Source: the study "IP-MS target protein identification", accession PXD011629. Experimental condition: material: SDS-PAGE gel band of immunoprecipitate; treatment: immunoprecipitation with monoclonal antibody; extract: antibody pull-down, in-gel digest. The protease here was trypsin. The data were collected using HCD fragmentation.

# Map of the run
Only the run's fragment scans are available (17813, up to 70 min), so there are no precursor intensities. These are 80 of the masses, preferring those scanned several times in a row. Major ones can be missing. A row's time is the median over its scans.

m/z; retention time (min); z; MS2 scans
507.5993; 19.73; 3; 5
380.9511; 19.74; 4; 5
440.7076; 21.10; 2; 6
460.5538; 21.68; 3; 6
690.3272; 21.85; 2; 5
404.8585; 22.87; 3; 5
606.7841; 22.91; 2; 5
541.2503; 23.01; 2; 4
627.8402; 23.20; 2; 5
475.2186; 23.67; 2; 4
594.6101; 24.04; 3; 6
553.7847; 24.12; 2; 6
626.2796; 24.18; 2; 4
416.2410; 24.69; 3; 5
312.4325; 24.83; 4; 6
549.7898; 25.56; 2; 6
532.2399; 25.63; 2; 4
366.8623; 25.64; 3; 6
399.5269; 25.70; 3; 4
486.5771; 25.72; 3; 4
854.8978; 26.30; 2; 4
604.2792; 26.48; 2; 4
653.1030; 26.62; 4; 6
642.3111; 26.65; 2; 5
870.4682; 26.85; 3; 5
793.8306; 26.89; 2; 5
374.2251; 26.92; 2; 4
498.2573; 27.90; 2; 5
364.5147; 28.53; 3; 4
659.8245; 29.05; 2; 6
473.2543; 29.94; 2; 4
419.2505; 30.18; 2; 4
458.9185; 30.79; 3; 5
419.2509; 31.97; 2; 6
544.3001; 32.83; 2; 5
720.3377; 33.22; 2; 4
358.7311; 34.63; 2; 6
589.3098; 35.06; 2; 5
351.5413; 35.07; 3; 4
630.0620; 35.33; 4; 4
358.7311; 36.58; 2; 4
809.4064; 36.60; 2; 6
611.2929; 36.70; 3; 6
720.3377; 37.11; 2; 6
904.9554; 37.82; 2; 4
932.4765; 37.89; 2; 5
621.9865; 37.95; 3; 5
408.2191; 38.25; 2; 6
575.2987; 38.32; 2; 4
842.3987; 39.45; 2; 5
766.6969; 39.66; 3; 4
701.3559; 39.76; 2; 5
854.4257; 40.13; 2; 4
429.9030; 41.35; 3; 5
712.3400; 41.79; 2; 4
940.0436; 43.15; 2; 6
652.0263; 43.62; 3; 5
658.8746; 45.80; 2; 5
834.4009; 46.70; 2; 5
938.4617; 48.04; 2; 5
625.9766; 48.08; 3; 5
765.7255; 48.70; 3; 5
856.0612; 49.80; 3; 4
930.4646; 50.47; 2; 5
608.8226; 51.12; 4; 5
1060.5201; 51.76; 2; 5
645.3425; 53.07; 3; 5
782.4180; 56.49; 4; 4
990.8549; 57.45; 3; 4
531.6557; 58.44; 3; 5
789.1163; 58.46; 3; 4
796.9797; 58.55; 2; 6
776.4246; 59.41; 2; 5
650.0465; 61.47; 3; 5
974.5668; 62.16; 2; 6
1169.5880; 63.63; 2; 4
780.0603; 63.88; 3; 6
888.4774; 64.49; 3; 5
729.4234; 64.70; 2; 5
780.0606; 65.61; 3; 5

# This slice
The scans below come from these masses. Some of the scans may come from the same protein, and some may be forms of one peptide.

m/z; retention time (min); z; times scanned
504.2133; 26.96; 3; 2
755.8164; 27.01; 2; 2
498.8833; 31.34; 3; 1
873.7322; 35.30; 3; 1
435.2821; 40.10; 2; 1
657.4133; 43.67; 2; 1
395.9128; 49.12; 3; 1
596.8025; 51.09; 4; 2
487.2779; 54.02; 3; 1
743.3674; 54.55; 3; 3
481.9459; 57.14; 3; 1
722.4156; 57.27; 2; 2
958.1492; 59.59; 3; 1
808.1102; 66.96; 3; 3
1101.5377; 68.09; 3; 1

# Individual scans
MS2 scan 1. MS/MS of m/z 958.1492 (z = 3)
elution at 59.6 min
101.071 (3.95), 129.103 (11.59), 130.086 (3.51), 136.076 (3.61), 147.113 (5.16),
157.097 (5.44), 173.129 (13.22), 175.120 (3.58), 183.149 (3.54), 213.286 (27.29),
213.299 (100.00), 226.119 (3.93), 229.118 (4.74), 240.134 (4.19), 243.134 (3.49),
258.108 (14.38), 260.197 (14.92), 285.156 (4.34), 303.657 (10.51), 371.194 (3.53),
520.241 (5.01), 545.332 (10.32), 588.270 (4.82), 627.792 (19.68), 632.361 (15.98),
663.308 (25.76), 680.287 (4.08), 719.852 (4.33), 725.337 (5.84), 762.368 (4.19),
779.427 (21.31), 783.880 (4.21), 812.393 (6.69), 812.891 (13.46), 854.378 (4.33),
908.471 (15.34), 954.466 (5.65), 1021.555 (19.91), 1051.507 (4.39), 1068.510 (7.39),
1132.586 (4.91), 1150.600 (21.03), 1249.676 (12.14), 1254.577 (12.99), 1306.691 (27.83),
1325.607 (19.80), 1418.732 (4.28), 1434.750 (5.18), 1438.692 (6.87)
Matches:
1. SISHYHETLGEALQGVELEFSGLDIK [very strong, 99%]
Protein: Transmembrane 9 superfamily member 3 (TM9SF3, Q9HD45, Homo sapiens)
Ions assigned: 147.113 (y1), 260.197 (y2), 545.332 (y5), 632.361 (y6), 779.427 (y7), 908.471 (y8), 1021.555 (y9), 1150.600 (y10), 1249.676 (y11), 1306.691 (y12), 1434.750 (y13), 725.337 (b6), 854.378 (b7), 1068.510 (b9), 1254.577 (b11), 627.792 (b11^2), 1325.607 (b12), 663.308 (b12^2), 1438.692 (b13), 719.852 (b13^2), 783.880 (b14^2), 812.393 (b15^2), 129.103 (y1-18), 130.086 (y1-17), 1132.586 (y10-18), 173.129 (a2), 157.097 (internal GV), 229.118 (internal VE), 243.134 (internal EL), 258.108 (internal GEA), 285.156 (internal QGV), 371.194 (internal LGEA), 101.071 (imm(Q)), 136.076 (imm(Y))

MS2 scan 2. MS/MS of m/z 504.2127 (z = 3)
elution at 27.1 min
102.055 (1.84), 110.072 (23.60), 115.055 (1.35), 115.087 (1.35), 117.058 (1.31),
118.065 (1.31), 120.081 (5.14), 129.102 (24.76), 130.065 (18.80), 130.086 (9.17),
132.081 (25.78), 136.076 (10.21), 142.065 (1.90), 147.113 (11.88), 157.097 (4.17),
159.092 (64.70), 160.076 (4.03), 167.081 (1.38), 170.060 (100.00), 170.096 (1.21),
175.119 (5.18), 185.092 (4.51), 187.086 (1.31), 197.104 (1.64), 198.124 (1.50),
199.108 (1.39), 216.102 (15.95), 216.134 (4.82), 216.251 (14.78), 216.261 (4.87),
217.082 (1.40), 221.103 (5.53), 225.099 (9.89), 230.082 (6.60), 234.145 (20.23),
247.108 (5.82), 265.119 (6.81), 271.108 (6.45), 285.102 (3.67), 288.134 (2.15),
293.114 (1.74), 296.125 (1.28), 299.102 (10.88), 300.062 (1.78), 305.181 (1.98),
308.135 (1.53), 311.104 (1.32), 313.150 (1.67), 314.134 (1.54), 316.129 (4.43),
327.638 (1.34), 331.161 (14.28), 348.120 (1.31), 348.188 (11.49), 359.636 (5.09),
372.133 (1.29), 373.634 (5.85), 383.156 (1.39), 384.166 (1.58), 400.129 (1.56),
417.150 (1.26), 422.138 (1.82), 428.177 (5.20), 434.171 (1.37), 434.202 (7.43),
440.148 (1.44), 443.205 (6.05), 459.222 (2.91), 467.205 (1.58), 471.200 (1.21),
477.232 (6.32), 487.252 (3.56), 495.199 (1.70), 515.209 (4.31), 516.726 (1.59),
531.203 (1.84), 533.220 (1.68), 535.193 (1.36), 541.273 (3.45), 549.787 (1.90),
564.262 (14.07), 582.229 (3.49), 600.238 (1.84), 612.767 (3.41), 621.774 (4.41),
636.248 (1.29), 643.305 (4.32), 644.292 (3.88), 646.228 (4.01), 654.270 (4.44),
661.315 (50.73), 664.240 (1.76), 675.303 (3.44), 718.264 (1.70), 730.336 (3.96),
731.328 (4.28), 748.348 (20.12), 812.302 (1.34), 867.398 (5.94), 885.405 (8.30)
Matches:
1. WEYM[+15.9949]HSPSENSK [very strong, 99%]
Protein: Oxygen-dependent coproporphyrinogen-III oxidase, mitochondrial (CPOX, P36551, Homo sapiens)
Ions assigned: 147.113 (y1), 234.145 (y2), 348.188 (y3), 477.232 (y4), 564.262 (y5), 661.315 (y6), 331.161 (y6^2), 748.348 (y7), 885.405 (y8), 443.205 (y8^2), 516.726 (y9^2), 316.129 (b2), 582.229 (b9^2), 129.102 (y1-18), 130.086 (y1-17), 216.134 (y2-18), 459.222 (y4-18), 643.305 (y6-18), 644.292 (y6-17), 730.336 (y7-18), 867.398 (y8-18), 434.202 (y8-18^2), 654.270 (y11-17^2), 288.134 (a2), 157.097 (internal SP-28), 167.081 (internal SP-18), 185.092 (internal SP), 197.104 (internal HS-28), 217.082 (internal SE), 225.099 (internal HS), 265.119 (internal EY-28), 285.102 (internal M[+15.9949]H), 293.114 (internal EY), 296.125 (internal PSE-18), 311.104 (internal YM[+15.9949]), 314.134 (internal PSE), 372.133 (internal M[+15.9949]HS), 422.138 (internal EYM[+15.9949]-18), 428.177 (internal PSEN), 440.148 (internal EYM[+15.9949]), 515.209 (internal PSENS), 535.193 (internal YM[+15.9949]HS), 102.055 (imm(E)), 110.072 (imm(H)), 136.076 (imm(Y)), 159.092 (imm(W))

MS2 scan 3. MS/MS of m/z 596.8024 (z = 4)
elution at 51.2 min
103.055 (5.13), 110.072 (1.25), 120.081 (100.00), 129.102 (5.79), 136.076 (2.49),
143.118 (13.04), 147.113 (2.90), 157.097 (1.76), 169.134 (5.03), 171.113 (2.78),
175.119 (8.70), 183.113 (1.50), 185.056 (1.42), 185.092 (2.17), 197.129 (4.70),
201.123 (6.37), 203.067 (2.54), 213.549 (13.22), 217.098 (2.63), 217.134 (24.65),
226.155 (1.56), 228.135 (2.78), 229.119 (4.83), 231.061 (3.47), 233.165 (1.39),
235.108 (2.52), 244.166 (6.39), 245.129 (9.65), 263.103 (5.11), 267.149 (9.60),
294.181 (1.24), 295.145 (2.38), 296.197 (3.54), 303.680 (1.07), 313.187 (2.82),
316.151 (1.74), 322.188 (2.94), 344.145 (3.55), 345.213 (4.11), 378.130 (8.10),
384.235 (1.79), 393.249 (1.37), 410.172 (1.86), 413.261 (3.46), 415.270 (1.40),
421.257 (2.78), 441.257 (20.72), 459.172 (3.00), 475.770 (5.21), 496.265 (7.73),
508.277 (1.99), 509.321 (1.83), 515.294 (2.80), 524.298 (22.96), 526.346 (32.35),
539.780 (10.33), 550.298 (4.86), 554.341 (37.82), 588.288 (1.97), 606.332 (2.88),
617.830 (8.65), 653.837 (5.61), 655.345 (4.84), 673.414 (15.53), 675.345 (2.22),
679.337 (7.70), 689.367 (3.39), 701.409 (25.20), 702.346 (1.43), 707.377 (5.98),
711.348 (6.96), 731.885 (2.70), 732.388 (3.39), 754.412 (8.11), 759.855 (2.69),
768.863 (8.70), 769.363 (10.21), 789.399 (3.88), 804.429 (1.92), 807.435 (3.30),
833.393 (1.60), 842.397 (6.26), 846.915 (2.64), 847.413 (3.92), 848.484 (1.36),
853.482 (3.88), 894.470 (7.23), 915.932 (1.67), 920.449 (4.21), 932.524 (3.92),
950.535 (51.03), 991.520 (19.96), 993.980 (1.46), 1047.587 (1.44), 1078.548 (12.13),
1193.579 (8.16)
Matches:
1. RGIGGIFFDDLDSPSKEEVFR [very strong, 99%]
Protein: Oxygen-dependent coproporphyrinogen-III oxidase, mitochondrial (CPOX, P36551, Homo sapiens)
Ions assigned: 175.119 (y1), 322.188 (y2), 421.257 (y3), 550.298 (y4), 679.337 (y5), 807.435 (y6), 894.470 (y7), 991.520 (y8), 496.265 (y8^2), 1193.579 (y10), 711.348 (y12^2), 768.863 (y13^2), 842.397 (y14^2), 915.932 (y15^2), 384.235 (b4), 441.257 (b5), 554.341 (b6), 701.409 (b7), 848.484 (b8), 588.288 (y10-18^2), 702.346 (y12-18^2), 759.855 (y13-18^2), 833.393 (y14-18^2), 413.261 (a5), 526.346 (a6), 673.414 (a7), 143.118 (internal GI-28), 157.097 (internal SP-28), 171.113 (internal GI), 185.056 (internal DS-18), 185.092 (internal SP), 201.123 (internal DL-28), 203.067 (internal DS), 228.135 (internal GIG), 229.119 (internal DL), 231.061 (internal DD), 235.108 (internal FD-28), 263.103 (internal FD), 267.149 (internal FF-28), 295.145 (internal FF), 313.187 (internal PSK), 316.151 (internal LDS), 344.145 (internal DDL), 378.130 (internal FDD), 410.172 (internal FFD), 459.172 (internal DDLD), 120.081 (imm(F)), 769.363 (y13^2 isotope)

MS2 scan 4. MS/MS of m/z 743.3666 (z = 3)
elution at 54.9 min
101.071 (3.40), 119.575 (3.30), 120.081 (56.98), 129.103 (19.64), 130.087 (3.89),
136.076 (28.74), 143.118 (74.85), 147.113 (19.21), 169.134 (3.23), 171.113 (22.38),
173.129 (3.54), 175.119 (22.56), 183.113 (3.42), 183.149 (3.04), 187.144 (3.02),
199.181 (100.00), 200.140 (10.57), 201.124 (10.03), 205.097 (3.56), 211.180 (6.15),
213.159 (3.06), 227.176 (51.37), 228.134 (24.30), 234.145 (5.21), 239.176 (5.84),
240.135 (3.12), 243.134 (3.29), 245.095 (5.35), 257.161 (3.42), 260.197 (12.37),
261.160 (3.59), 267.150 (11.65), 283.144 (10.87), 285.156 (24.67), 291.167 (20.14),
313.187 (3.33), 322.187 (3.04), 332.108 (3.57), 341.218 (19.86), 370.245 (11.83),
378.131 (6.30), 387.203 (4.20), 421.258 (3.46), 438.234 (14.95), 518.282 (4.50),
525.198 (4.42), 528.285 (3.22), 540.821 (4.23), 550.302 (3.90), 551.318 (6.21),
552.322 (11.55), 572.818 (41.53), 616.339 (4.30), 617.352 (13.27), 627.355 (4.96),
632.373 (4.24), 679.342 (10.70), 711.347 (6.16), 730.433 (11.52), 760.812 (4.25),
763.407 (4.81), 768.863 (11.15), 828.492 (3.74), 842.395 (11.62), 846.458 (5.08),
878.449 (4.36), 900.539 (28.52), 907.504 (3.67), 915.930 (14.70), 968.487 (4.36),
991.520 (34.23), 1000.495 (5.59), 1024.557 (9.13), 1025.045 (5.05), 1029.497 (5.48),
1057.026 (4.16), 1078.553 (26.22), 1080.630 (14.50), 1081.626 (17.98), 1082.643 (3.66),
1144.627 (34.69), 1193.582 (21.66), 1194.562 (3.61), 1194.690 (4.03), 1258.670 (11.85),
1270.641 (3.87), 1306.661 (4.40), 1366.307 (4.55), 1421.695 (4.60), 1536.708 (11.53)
Relative to scan 3, this peptide measures about 156.10 Da lighter. Shared peaks include scan 3's y4, y5, y8, y10, y12^2, y13^2, y14^2 and y15^2. Moved by the same mass: that scan's b4 to 228.134 (b3 here), b5 to 285.156 (b4 here).
Matches:
1. GIGGIFFDDLDSPSKEEVFR [very strong, 99%]
Protein: Oxygen-dependent coproporphyrinogen-III oxidase, mitochondrial (CPOX, P36551, Homo sapiens)
Ions assigned: 175.119 (y1), 322.187 (y2), 421.258 (y3), 550.302 (y4), 679.342 (y5), 991.520 (y8), 1078.553 (y9), 1193.582 (y10), 1306.661 (y11), 1421.695 (y12), 711.347 (y12^2), 1536.708 (y13), 768.863 (y13^2), 842.395 (y14^2), 915.930 (y15^2), 1029.497 (y18^2), 171.113 (b2), 228.134 (b3), 285.156 (b4), 143.118 (a2), 200.140 (a3), 257.161 (a4), 313.187 (internal PSK), 341.218 (internal IGGI), 378.131 (internal FDD), 525.198 (internal FFDD), 120.081 (imm(F))

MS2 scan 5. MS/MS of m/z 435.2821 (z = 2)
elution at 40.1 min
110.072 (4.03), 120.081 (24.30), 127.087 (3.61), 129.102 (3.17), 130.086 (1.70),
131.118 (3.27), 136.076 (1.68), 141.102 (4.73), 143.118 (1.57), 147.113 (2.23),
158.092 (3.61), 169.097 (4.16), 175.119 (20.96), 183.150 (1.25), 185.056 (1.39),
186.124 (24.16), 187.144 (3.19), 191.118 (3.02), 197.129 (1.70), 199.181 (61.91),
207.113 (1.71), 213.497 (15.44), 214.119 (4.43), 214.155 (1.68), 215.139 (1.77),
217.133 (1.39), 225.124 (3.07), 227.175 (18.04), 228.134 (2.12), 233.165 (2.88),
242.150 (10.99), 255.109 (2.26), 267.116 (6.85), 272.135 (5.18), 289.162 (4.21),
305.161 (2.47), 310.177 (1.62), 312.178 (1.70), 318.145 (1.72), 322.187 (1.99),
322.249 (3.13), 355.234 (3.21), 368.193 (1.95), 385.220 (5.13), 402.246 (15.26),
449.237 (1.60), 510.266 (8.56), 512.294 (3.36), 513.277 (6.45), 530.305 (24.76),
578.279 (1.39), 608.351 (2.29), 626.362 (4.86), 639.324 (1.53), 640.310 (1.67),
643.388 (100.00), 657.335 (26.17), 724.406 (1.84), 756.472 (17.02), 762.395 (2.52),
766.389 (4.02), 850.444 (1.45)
Matches:
1. IILQLNR [strong, 95%]
Protein: Caspase recruitment domain-containing protein 19 (CARD19, Q96LW7, Homo sapiens)
Ions assigned: 175.119 (y1), 289.162 (y2), 402.246 (y3), 530.305 (y4), 643.388 (y5), 756.472 (y6), 227.175 (b2), 158.092 (y1-17), 272.135 (y2-17), 385.220 (y3-17), 512.294 (y4-18), 513.277 (y4-17), 626.362 (y5-17), 322.249 (b3-18), 199.181 (a2), 214.155 (internal LQ-28), 228.134 (internal LN), 242.150 (internal LQ), 355.234 (internal ILQ)

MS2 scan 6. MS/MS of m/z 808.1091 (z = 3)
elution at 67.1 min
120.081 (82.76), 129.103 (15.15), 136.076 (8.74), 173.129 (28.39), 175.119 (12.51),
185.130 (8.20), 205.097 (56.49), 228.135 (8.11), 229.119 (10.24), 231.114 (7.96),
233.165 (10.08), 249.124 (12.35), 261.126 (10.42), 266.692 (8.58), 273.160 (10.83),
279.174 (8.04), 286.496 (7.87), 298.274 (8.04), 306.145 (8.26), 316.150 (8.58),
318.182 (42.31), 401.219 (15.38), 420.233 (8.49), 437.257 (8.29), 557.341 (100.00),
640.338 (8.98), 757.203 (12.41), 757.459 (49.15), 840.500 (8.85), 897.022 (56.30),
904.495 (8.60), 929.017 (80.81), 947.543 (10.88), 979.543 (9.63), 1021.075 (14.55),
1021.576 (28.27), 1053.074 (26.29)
Matches:
1. FGLFTPGSRIESILM[+15.9949]SLPLTAR [strong, 90%]
Protein: Oxygen-dependent coproporphyrinogen-III oxidase, mitochondrial (CPOX, P36551, Homo sapiens)
Ions assigned: 175.119 (y1), 557.341 (y5), 279.174 (y5^2), 757.459 (y7), 904.495 (y8), 929.017 (y17^2), 979.543 (y18^2), 1053.074 (y19^2), 205.097 (b2), 318.182 (b3), 840.500 (y8-64), 897.022 (y17-64^2), 947.543 (y18-64^2), 1021.075 (y19-64^2), 231.114 (internal FT-18), 249.124 (internal FT), 261.126 (internal LM[+15.9949]), 120.081 (imm(F)), 1021.576 (y19-64^2 isotope)

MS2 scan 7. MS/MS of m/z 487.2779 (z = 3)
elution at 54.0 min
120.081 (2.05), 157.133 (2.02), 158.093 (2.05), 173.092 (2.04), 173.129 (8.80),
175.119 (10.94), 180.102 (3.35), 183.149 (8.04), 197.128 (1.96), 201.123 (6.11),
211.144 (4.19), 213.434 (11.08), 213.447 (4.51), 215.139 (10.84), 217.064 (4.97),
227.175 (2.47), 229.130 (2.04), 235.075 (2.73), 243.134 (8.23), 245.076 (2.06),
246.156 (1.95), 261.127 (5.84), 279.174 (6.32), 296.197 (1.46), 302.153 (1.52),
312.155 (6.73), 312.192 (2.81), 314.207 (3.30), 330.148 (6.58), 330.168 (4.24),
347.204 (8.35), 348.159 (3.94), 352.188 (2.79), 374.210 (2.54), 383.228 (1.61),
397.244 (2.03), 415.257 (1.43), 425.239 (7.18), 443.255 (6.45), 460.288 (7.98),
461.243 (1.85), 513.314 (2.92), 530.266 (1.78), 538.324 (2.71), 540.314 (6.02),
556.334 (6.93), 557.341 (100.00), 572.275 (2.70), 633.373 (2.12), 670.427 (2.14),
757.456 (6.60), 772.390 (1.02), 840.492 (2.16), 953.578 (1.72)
Against scan 6, this peptide measures about 962.49 Da lighter. Shared peaks include scan 6's y1, y5, y5^2 and y7.
Matches:
1. IESILM[+15.9949]SLPLTAR [very strong, 99%]
Protein: Oxygen-dependent coproporphyrinogen-III oxidase, mitochondrial (CPOX, P36551, Homo sapiens)
Ions assigned: 175.119 (y1), 246.156 (y2), 347.204 (y3), 460.288 (y4), 557.341 (y5), 279.174 (y5^2), 670.427 (y6), 757.456 (y7), 243.134 (b2), 330.168 (b3), 443.255 (b4), 556.334 (b5), 158.093 (y1-17), 229.130 (y2-17), 540.314 (y5-17), 840.492 (y8-64), 953.578 (y9-64), 312.155 (b3-18), 425.239 (b4-18), 538.324 (b5-18), 772.390 (b7-18), 215.139 (a2), 415.257 (a4), 173.092 (internal TA), 173.129 (internal SI-28), 183.149 (internal LP-28), 201.123 (internal SI), 211.144 (internal LP), 217.064 (internal M[+15.9949]S-18), 227.175 (internal IL), 235.075 (internal M[+15.9949]S), 261.127 (internal LM[+15.9949]), 296.197 (internal SIL-18), 312.192 (internal PLT), 314.207 (internal SIL), 330.148 (internal LM[+15.9949]S-18), 348.159 (internal LM[+15.9949]S), 374.210 (internal ILM[+15.9949]), 383.228 (internal PLTA), 461.243 (internal SILM[+15.9949])

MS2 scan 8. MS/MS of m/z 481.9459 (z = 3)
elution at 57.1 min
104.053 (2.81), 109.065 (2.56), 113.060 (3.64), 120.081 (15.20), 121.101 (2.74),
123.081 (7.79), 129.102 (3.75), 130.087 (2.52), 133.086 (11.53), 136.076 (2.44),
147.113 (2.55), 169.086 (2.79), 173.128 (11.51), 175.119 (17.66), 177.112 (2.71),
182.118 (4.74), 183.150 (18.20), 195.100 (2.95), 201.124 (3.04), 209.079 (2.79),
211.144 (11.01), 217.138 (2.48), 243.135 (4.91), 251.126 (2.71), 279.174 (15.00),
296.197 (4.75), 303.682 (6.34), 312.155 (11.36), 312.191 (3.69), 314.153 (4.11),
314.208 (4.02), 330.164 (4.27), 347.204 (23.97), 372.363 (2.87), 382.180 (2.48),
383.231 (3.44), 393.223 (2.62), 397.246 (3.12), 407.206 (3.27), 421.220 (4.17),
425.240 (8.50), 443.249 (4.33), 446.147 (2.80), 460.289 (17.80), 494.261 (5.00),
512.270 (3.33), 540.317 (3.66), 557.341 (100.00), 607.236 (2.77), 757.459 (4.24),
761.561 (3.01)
Relative to scan 7, the neutral mass is about 16.00 Da lighter. Shared peaks include scan 7's b3, b4, y1, y3, y4, y5, y5^2 and y7.
Matches:
1. IESILMSLPLTAR [very strong, 99%]
Protein: Oxygen-dependent coproporphyrinogen-III oxidase, mitochondrial (CPOX, P36551, Homo sapiens)
Ions assigned: 175.119 (y1), 347.204 (y3), 460.289 (y4), 557.341 (y5), 279.174 (y5^2), 757.459 (y7), 243.135 (b2), 330.164 (b3), 443.249 (b4), 540.317 (y5-17), 312.155 (b3-18), 425.240 (b4-18), 173.128 (internal SI-28), 183.150 (internal LP-28), 201.124 (internal SI), 211.144 (internal LP), 296.197 (internal SIL-18), 312.191 (internal PLT), 314.208 (internal SIL), 383.231 (internal PLTA), 104.053 (imm(M))

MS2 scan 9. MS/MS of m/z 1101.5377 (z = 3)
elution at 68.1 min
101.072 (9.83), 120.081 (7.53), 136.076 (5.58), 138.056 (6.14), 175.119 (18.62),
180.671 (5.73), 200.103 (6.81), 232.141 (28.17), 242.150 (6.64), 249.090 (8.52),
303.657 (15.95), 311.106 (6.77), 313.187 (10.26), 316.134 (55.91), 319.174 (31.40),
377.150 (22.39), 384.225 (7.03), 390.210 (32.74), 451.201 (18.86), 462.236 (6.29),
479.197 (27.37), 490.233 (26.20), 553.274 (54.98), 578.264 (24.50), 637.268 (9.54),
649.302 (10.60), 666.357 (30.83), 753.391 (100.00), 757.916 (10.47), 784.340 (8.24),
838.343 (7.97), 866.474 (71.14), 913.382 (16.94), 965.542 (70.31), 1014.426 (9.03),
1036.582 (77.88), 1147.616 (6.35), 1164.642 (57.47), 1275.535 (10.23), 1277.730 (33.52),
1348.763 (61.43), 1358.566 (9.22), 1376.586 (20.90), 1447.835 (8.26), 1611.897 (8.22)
Matches: unidentified

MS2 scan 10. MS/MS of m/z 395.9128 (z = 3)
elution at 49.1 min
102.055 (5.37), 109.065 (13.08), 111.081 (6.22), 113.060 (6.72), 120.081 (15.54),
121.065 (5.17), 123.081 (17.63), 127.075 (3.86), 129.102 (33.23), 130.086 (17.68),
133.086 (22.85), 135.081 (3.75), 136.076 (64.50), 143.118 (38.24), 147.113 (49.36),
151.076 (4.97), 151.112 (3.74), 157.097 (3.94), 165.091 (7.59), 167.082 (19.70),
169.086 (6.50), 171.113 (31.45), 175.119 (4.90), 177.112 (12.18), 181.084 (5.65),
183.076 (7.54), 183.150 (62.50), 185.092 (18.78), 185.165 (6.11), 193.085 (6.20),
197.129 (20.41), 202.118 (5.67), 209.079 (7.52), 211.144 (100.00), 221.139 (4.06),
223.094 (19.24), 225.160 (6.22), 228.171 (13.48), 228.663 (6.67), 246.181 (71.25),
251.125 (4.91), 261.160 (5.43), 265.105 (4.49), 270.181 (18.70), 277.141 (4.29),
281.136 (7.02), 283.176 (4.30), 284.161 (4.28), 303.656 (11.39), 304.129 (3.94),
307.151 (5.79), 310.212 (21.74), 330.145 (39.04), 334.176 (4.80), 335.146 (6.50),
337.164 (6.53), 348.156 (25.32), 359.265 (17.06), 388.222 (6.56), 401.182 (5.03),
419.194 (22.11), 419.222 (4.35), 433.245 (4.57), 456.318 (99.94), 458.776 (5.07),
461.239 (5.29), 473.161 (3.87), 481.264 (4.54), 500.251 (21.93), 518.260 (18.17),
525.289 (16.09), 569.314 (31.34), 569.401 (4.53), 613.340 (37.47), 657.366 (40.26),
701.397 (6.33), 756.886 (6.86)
Matches:
1. AVVPSYIPLVK [very strong, 99%]
Protein: Oxygen-dependent coproporphyrinogen-III oxidase, mitochondrial (CPOX, P36551, Homo sapiens)
Ions assigned: 147.113 (y1), 246.181 (y2), 359.265 (y3), 456.318 (y4), 228.663 (y4^2), 569.401 (y5), 458.776 (y8^2), 171.113 (b2), 270.181 (b3), 129.102 (y1-18), 130.086 (y1-17), 228.171 (y2-18), 143.118 (a2), 284.161 (internal VPS), 310.212 (internal PLV), 330.145 (internal PSY-18), 348.156 (internal PSY), 461.239 (internal PSYI), 136.076 (imm(Y))

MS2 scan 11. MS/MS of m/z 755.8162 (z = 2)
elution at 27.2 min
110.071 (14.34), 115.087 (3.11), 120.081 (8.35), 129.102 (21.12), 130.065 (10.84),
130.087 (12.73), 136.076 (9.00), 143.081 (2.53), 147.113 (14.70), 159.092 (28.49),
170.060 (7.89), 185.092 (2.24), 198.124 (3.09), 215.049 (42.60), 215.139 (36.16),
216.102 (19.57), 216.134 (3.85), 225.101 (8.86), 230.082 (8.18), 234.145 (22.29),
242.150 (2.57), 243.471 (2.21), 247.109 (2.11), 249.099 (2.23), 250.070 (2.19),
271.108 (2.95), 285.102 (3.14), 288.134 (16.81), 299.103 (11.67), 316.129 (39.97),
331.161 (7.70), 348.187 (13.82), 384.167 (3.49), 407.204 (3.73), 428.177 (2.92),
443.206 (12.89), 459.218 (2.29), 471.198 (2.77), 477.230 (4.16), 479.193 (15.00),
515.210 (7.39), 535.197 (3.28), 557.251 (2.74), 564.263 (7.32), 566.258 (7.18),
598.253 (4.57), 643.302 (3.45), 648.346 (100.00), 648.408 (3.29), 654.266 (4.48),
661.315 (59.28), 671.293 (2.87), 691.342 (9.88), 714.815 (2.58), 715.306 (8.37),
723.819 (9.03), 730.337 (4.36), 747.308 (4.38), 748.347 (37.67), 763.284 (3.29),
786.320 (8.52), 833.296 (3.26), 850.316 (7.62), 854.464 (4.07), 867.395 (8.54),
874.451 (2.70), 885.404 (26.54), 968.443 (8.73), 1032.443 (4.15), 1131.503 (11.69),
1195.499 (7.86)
Same neutral mass as scan 2, at another charge and at about the same time. Shared peaks include scan 2's y3, y4, y5, y6, y6^2, y7, y8 and y8^2.
Matches:
1. WEYM[+15.9949]HSPSENSK [very strong, 99%]
Protein: Oxygen-dependent coproporphyrinogen-III oxidase, mitochondrial (CPOX, P36551, Homo sapiens)
Ions assigned: 147.113 (y1), 234.145 (y2), 348.187 (y3), 477.230 (y4), 564.263 (y5), 661.315 (y6), 331.161 (y6^2), 748.347 (y7), 885.404 (y8), 443.206 (y8^2), 1032.443 (y9), 1195.499 (y10), 598.253 (y10^2), 316.129 (b2), 479.193 (b3), 763.284 (b5), 850.316 (b6), 129.102 (y1-18), 130.087 (y1-17), 216.134 (y2-18), 459.218 (y4-18), 643.302 (y6-18), 730.337 (y7-18), 867.395 (y8-18), 968.443 (y9-64), 1131.503 (y10-64), 566.258 (y10-64^2), 654.266 (y11-17^2), 786.320 (b6-64), 288.134 (a2), 723.819 (precursor-64^2), 747.308 (precursor-17^2), 185.092 (internal SP), 285.102 (internal M[+15.9949]H), 428.177 (internal PSEN), 515.210 (internal PSENS), 535.197 (internal YM[+15.9949]HS), 110.071 (imm(H)), 136.076 (imm(Y)), 159.092 (imm(W))

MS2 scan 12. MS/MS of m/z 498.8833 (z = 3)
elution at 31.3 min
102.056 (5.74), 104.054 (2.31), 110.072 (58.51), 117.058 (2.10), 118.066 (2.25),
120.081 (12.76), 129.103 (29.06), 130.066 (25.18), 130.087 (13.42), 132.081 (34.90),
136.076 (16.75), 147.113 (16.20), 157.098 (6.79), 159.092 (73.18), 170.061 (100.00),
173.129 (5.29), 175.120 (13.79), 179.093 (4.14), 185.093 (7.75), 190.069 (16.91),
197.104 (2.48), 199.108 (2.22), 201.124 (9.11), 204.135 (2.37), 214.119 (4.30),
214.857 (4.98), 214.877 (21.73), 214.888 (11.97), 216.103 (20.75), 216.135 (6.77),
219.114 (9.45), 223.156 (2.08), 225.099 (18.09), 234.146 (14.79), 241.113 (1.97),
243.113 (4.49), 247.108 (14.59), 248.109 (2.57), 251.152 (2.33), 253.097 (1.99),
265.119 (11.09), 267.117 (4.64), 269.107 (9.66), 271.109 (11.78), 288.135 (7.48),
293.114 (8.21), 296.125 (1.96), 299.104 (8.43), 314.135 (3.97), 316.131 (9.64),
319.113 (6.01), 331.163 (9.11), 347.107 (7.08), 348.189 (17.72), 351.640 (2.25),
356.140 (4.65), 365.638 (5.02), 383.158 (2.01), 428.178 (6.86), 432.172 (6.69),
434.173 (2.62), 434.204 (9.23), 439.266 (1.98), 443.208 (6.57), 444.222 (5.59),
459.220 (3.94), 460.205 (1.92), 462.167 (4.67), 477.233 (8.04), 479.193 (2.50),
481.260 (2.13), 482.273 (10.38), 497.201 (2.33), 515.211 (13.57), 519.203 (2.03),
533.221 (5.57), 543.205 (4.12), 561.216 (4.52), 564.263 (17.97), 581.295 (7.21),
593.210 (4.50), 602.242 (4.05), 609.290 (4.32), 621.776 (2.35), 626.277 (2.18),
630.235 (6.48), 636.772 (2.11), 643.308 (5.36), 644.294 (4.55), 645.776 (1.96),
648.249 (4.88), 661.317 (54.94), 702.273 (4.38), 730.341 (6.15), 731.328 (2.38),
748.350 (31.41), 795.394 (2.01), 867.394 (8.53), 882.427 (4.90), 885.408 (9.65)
Relative to scan 2, this peptide measures about 15.99 Da lighter. The peaks in common include that scan's y3, y4, y5, y6, y6^2, y7, y8 and y8^2.
Matches:
1. WEYMHSPSENSK [very strong, 99%]
Protein: Oxygen-dependent coproporphyrinogen-III oxidase, mitochondrial (CPOX, P36551, Homo sapiens)
Ions assigned: 147.113 (y1), 234.146 (y2), 348.189 (y3), 477.233 (y4), 564.263 (y5), 661.317 (y6), 331.163 (y6^2), 748.350 (y7), 885.408 (y8), 443.208 (y8^2), 316.131 (b2), 479.193 (b3), 129.103 (y1-18), 130.087 (y1-17), 216.135 (y2-18), 459.220 (y4-18), 460.205 (y4-17), 643.308 (y6-18), 644.294 (y6-17), 730.341 (y7-18), 731.328 (y7-17), 867.394 (y8-18), 434.204 (y8-18^2), 645.776 (y11-18^2), 288.135 (a2), 157.098 (internal SP-28), 185.093 (internal SP), 197.104 (internal HS-28), 225.099 (internal HS), 241.113 (internal MH-28), 265.119 (internal EY-28), 269.107 (internal MH), 293.114 (internal EY), 296.125 (internal PSE-18), 314.135 (internal PSE), 356.140 (internal MHS), 428.178 (internal PSEN), 432.172 (internal YMH), 515.211 (internal PSENS), 519.203 (internal YMHS), 561.216 (internal EYMH), 102.056 (imm(E)), 104.054 (imm(M)), 110.072 (imm(H)), 136.076 (imm(Y)), 159.092 (imm(W))

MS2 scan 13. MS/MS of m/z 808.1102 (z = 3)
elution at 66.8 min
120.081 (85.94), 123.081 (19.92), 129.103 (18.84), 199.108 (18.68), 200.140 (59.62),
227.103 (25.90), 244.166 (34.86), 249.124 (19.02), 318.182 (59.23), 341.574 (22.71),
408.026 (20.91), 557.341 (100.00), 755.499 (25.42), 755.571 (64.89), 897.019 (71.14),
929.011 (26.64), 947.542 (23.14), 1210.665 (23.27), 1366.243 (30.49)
The same precursor as scan 6 and at about the same time. Recurring here: scan 6's b3, y5 and y17^2.
Matches:
1. FGLFTPGSRIESILM[+15.9949]SLPLTAR [weak, 60%]
Protein: Oxygen-dependent coproporphyrinogen-III oxidase, mitochondrial (CPOX, P36551, Homo sapiens), if the peptide is right
Ions assigned: 557.341 (y5), 929.011 (y17^2), 318.182 (b3), 897.019 (y17-64^2), 120.081 (imm(F))

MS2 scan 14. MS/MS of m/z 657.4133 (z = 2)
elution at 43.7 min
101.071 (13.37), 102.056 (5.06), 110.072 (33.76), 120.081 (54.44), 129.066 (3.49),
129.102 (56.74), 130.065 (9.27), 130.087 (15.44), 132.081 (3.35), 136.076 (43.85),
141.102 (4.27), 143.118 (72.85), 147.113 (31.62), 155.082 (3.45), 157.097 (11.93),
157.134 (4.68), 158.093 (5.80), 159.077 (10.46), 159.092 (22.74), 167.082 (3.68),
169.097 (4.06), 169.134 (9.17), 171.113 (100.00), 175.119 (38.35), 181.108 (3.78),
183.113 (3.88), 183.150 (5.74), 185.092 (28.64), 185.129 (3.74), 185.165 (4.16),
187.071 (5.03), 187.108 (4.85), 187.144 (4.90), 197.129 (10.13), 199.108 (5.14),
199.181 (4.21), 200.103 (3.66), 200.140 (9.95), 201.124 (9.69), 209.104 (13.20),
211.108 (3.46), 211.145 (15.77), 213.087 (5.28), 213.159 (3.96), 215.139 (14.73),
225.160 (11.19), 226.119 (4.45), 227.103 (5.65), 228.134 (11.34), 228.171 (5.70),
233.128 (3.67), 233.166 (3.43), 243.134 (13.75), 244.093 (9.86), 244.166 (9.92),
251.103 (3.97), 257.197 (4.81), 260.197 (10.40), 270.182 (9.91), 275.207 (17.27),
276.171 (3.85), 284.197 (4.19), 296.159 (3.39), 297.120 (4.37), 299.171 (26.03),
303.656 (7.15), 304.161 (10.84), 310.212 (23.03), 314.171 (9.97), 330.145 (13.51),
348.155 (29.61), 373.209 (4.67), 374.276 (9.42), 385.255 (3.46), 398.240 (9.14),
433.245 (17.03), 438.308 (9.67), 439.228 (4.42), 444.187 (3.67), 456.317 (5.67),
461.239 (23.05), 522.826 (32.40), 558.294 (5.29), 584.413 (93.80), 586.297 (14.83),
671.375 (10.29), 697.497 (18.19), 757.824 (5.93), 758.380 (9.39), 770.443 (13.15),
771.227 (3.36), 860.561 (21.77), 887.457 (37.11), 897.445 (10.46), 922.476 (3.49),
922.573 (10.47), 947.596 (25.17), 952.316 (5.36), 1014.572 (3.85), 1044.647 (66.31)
Against scan 10, this peptide measures about 128.10 Da heavier. The peaks in common include scan 10's b2, b3 and y1. Moved by the same mass, divided by the ion's charge: that scan's y2 to 374.276 (y3 here), y4 to 584.413 (y5 here), y5 to 697.497 (y6 here), y8^2 to 522.826 (y9^2 here).
Matches:
1. AVVPSYIPLVKK [very strong, 99%]
Protein: Oxygen-dependent coproporphyrinogen-III oxidase, mitochondrial (CPOX, P36551, Homo sapiens)
Ions assigned: 147.113 (y1), 275.207 (y2), 374.276 (y3), 584.413 (y5), 697.497 (y6), 860.561 (y7), 947.596 (y8), 1044.647 (y9), 522.826 (y9^2), 171.113 (b2), 270.182 (b3), 129.102 (y1-18), 130.087 (y1-17), 257.197 (y2-18), 143.118 (a2), 310.212 (internal PLV), 330.145 (internal PSY-18), 348.155 (internal PSY), 438.308 (internal PLVK), 461.239 (internal PSYI), 558.294 (internal PSYIP), 671.375 (internal PSYIPL), 136.076 (imm(Y))

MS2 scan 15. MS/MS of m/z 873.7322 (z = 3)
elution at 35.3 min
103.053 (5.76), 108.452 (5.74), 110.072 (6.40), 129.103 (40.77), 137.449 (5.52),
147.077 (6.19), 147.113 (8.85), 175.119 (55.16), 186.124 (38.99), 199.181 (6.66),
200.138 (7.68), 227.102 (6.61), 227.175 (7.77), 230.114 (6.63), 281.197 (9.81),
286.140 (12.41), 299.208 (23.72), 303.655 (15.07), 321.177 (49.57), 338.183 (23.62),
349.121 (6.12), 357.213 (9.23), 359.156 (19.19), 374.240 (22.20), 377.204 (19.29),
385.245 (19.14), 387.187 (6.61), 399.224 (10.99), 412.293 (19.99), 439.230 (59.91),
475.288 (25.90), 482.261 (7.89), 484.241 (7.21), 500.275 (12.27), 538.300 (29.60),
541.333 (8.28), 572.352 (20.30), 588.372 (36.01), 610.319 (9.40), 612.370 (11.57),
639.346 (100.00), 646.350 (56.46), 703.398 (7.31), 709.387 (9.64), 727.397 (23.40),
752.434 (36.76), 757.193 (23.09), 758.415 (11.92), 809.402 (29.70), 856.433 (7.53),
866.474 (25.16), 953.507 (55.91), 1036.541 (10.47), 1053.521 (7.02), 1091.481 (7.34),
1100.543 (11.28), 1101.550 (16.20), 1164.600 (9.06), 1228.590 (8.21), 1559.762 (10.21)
Matches:
1. GKLIEAEDNM[+15.9949]NC[+57.0215]QM[+15.9949]SNITVTYR [very strong, 98%]
Protein: Small nuclear ribonucleoprotein Sm D3 (SNRPD3, P62318, Homo sapiens)
Ions assigned: 175.119 (y1), 338.183 (y2), 439.230 (y3), 538.300 (y4), 639.346 (y5), 752.434 (y6), 866.474 (y7), 953.507 (y8), 1100.543 (y9), 1228.590 (y10), 186.124 (b2), 299.208 (b3), 412.293 (b4), 541.333 (b5), 612.370 (b6), 1036.541 (y9-64), 1164.600 (y10-64), 281.197 (b3-18), 1053.521 (b10-64), 199.181 (internal LI-28), 227.175 (internal LI), 349.121 (internal M[+15.9949]SN)

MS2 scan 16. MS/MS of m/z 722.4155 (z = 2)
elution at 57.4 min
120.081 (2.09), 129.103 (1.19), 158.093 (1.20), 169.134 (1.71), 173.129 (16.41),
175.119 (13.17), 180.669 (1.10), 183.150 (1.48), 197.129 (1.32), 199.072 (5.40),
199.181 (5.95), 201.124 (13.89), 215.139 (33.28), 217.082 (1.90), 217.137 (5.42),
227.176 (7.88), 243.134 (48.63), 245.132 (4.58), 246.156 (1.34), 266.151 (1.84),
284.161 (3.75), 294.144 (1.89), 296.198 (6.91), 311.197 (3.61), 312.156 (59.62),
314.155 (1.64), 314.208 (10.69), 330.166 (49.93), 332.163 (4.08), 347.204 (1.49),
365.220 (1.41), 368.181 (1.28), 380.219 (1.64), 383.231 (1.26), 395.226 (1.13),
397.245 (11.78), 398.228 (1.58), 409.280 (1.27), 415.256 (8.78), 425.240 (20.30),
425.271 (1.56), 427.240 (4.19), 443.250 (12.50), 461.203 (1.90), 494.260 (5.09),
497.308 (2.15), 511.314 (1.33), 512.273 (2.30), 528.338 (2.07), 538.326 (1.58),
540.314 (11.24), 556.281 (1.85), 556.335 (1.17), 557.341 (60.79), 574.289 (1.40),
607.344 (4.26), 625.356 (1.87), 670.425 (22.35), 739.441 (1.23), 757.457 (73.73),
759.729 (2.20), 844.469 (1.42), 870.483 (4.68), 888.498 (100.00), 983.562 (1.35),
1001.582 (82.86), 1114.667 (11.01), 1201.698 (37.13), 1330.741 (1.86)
The same neutral mass as scan 8, in a different charge state and at about the same time. Shared peaks include that scan's b2, b3, b4, y1, y3, y5 and y7.
Matches:
1. IESILMSLPLTAR [very strong, 99%]
Protein: Oxygen-dependent coproporphyrinogen-III oxidase, mitochondrial (CPOX, P36551, Homo sapiens)
Ions assigned: 175.119 (y1), 246.156 (y2), 347.204 (y3), 557.341 (y5), 670.425 (y6), 757.457 (y7), 888.498 (y8), 1001.582 (y9), 1114.667 (y10), 1201.698 (y11), 1330.741 (y12), 243.134 (b2), 330.166 (b3), 443.250 (b4), 556.335 (b5), 158.093 (y1-17), 540.314 (y5-17), 739.441 (y7-18), 870.483 (y8-18), 312.156 (b3-18), 425.240 (b4-18), 538.326 (b5-18), 215.139 (a2), 415.256 (a4), 528.338 (a5), 173.129 (internal SI-28), 199.072 (internal ES-18), 199.181 (internal IL-28), 201.124 (internal SI), 217.082 (internal ES), 217.137 (internal LM-28), 227.176 (internal IL), 245.132 (internal LM), 296.198 (internal SIL-18), 314.155 (internal LMS-18), 314.208 (internal SIL), 332.163 (internal LMS), 383.231 (internal PLTA)

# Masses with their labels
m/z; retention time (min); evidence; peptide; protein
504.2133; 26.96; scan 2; WEYM[+15.9949]HSPSENSK; CPOX
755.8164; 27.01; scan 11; WEYM[+15.9949]HSPSENSK; CPOX
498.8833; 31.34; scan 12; WEYMHSPSENSK; CPOX
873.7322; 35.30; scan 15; GKLIEAEDNM[+15.9949]NC[+57.0215]QM[+15.9949]SNITVTYR; SNRPD3
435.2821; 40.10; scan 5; IILQLNR; CARD19
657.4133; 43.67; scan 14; AVVPSYIPLVKK; CPOX
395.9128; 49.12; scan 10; AVVPSYIPLVK; CPOX
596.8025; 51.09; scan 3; RGIGGIFFDDLDSPSKEEVFR; CPOX
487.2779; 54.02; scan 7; IESILM[+15.9949]SLPLTAR; CPOX
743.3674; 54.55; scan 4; GIGGIFFDDLDSPSKEEVFR; CPOX
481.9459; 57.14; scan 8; IESILMSLPLTAR; CPOX
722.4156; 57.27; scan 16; IESILMSLPLTAR; CPOX
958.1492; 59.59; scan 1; SISHYHETLGEALQGVELEFSGLDIK; TM9SF3
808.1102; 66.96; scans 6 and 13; FGLFTPGSRIESILM[+15.9949]SLPLTAR; CPOX
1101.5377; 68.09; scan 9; not assigned; -

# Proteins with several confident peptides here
- Scans 2, 3, 4, 6, 7, 8, 10, 11, 12, 14 and 16: 7 peptides of Oxygen-dependent coproporphyrinogen-III oxidase, mitochondrial (CPOX, P36551, Homo sapiens). These scans cover residues 332-352, 360-371 and 405-438 of its 454 residues. Scan 13 may belong here too.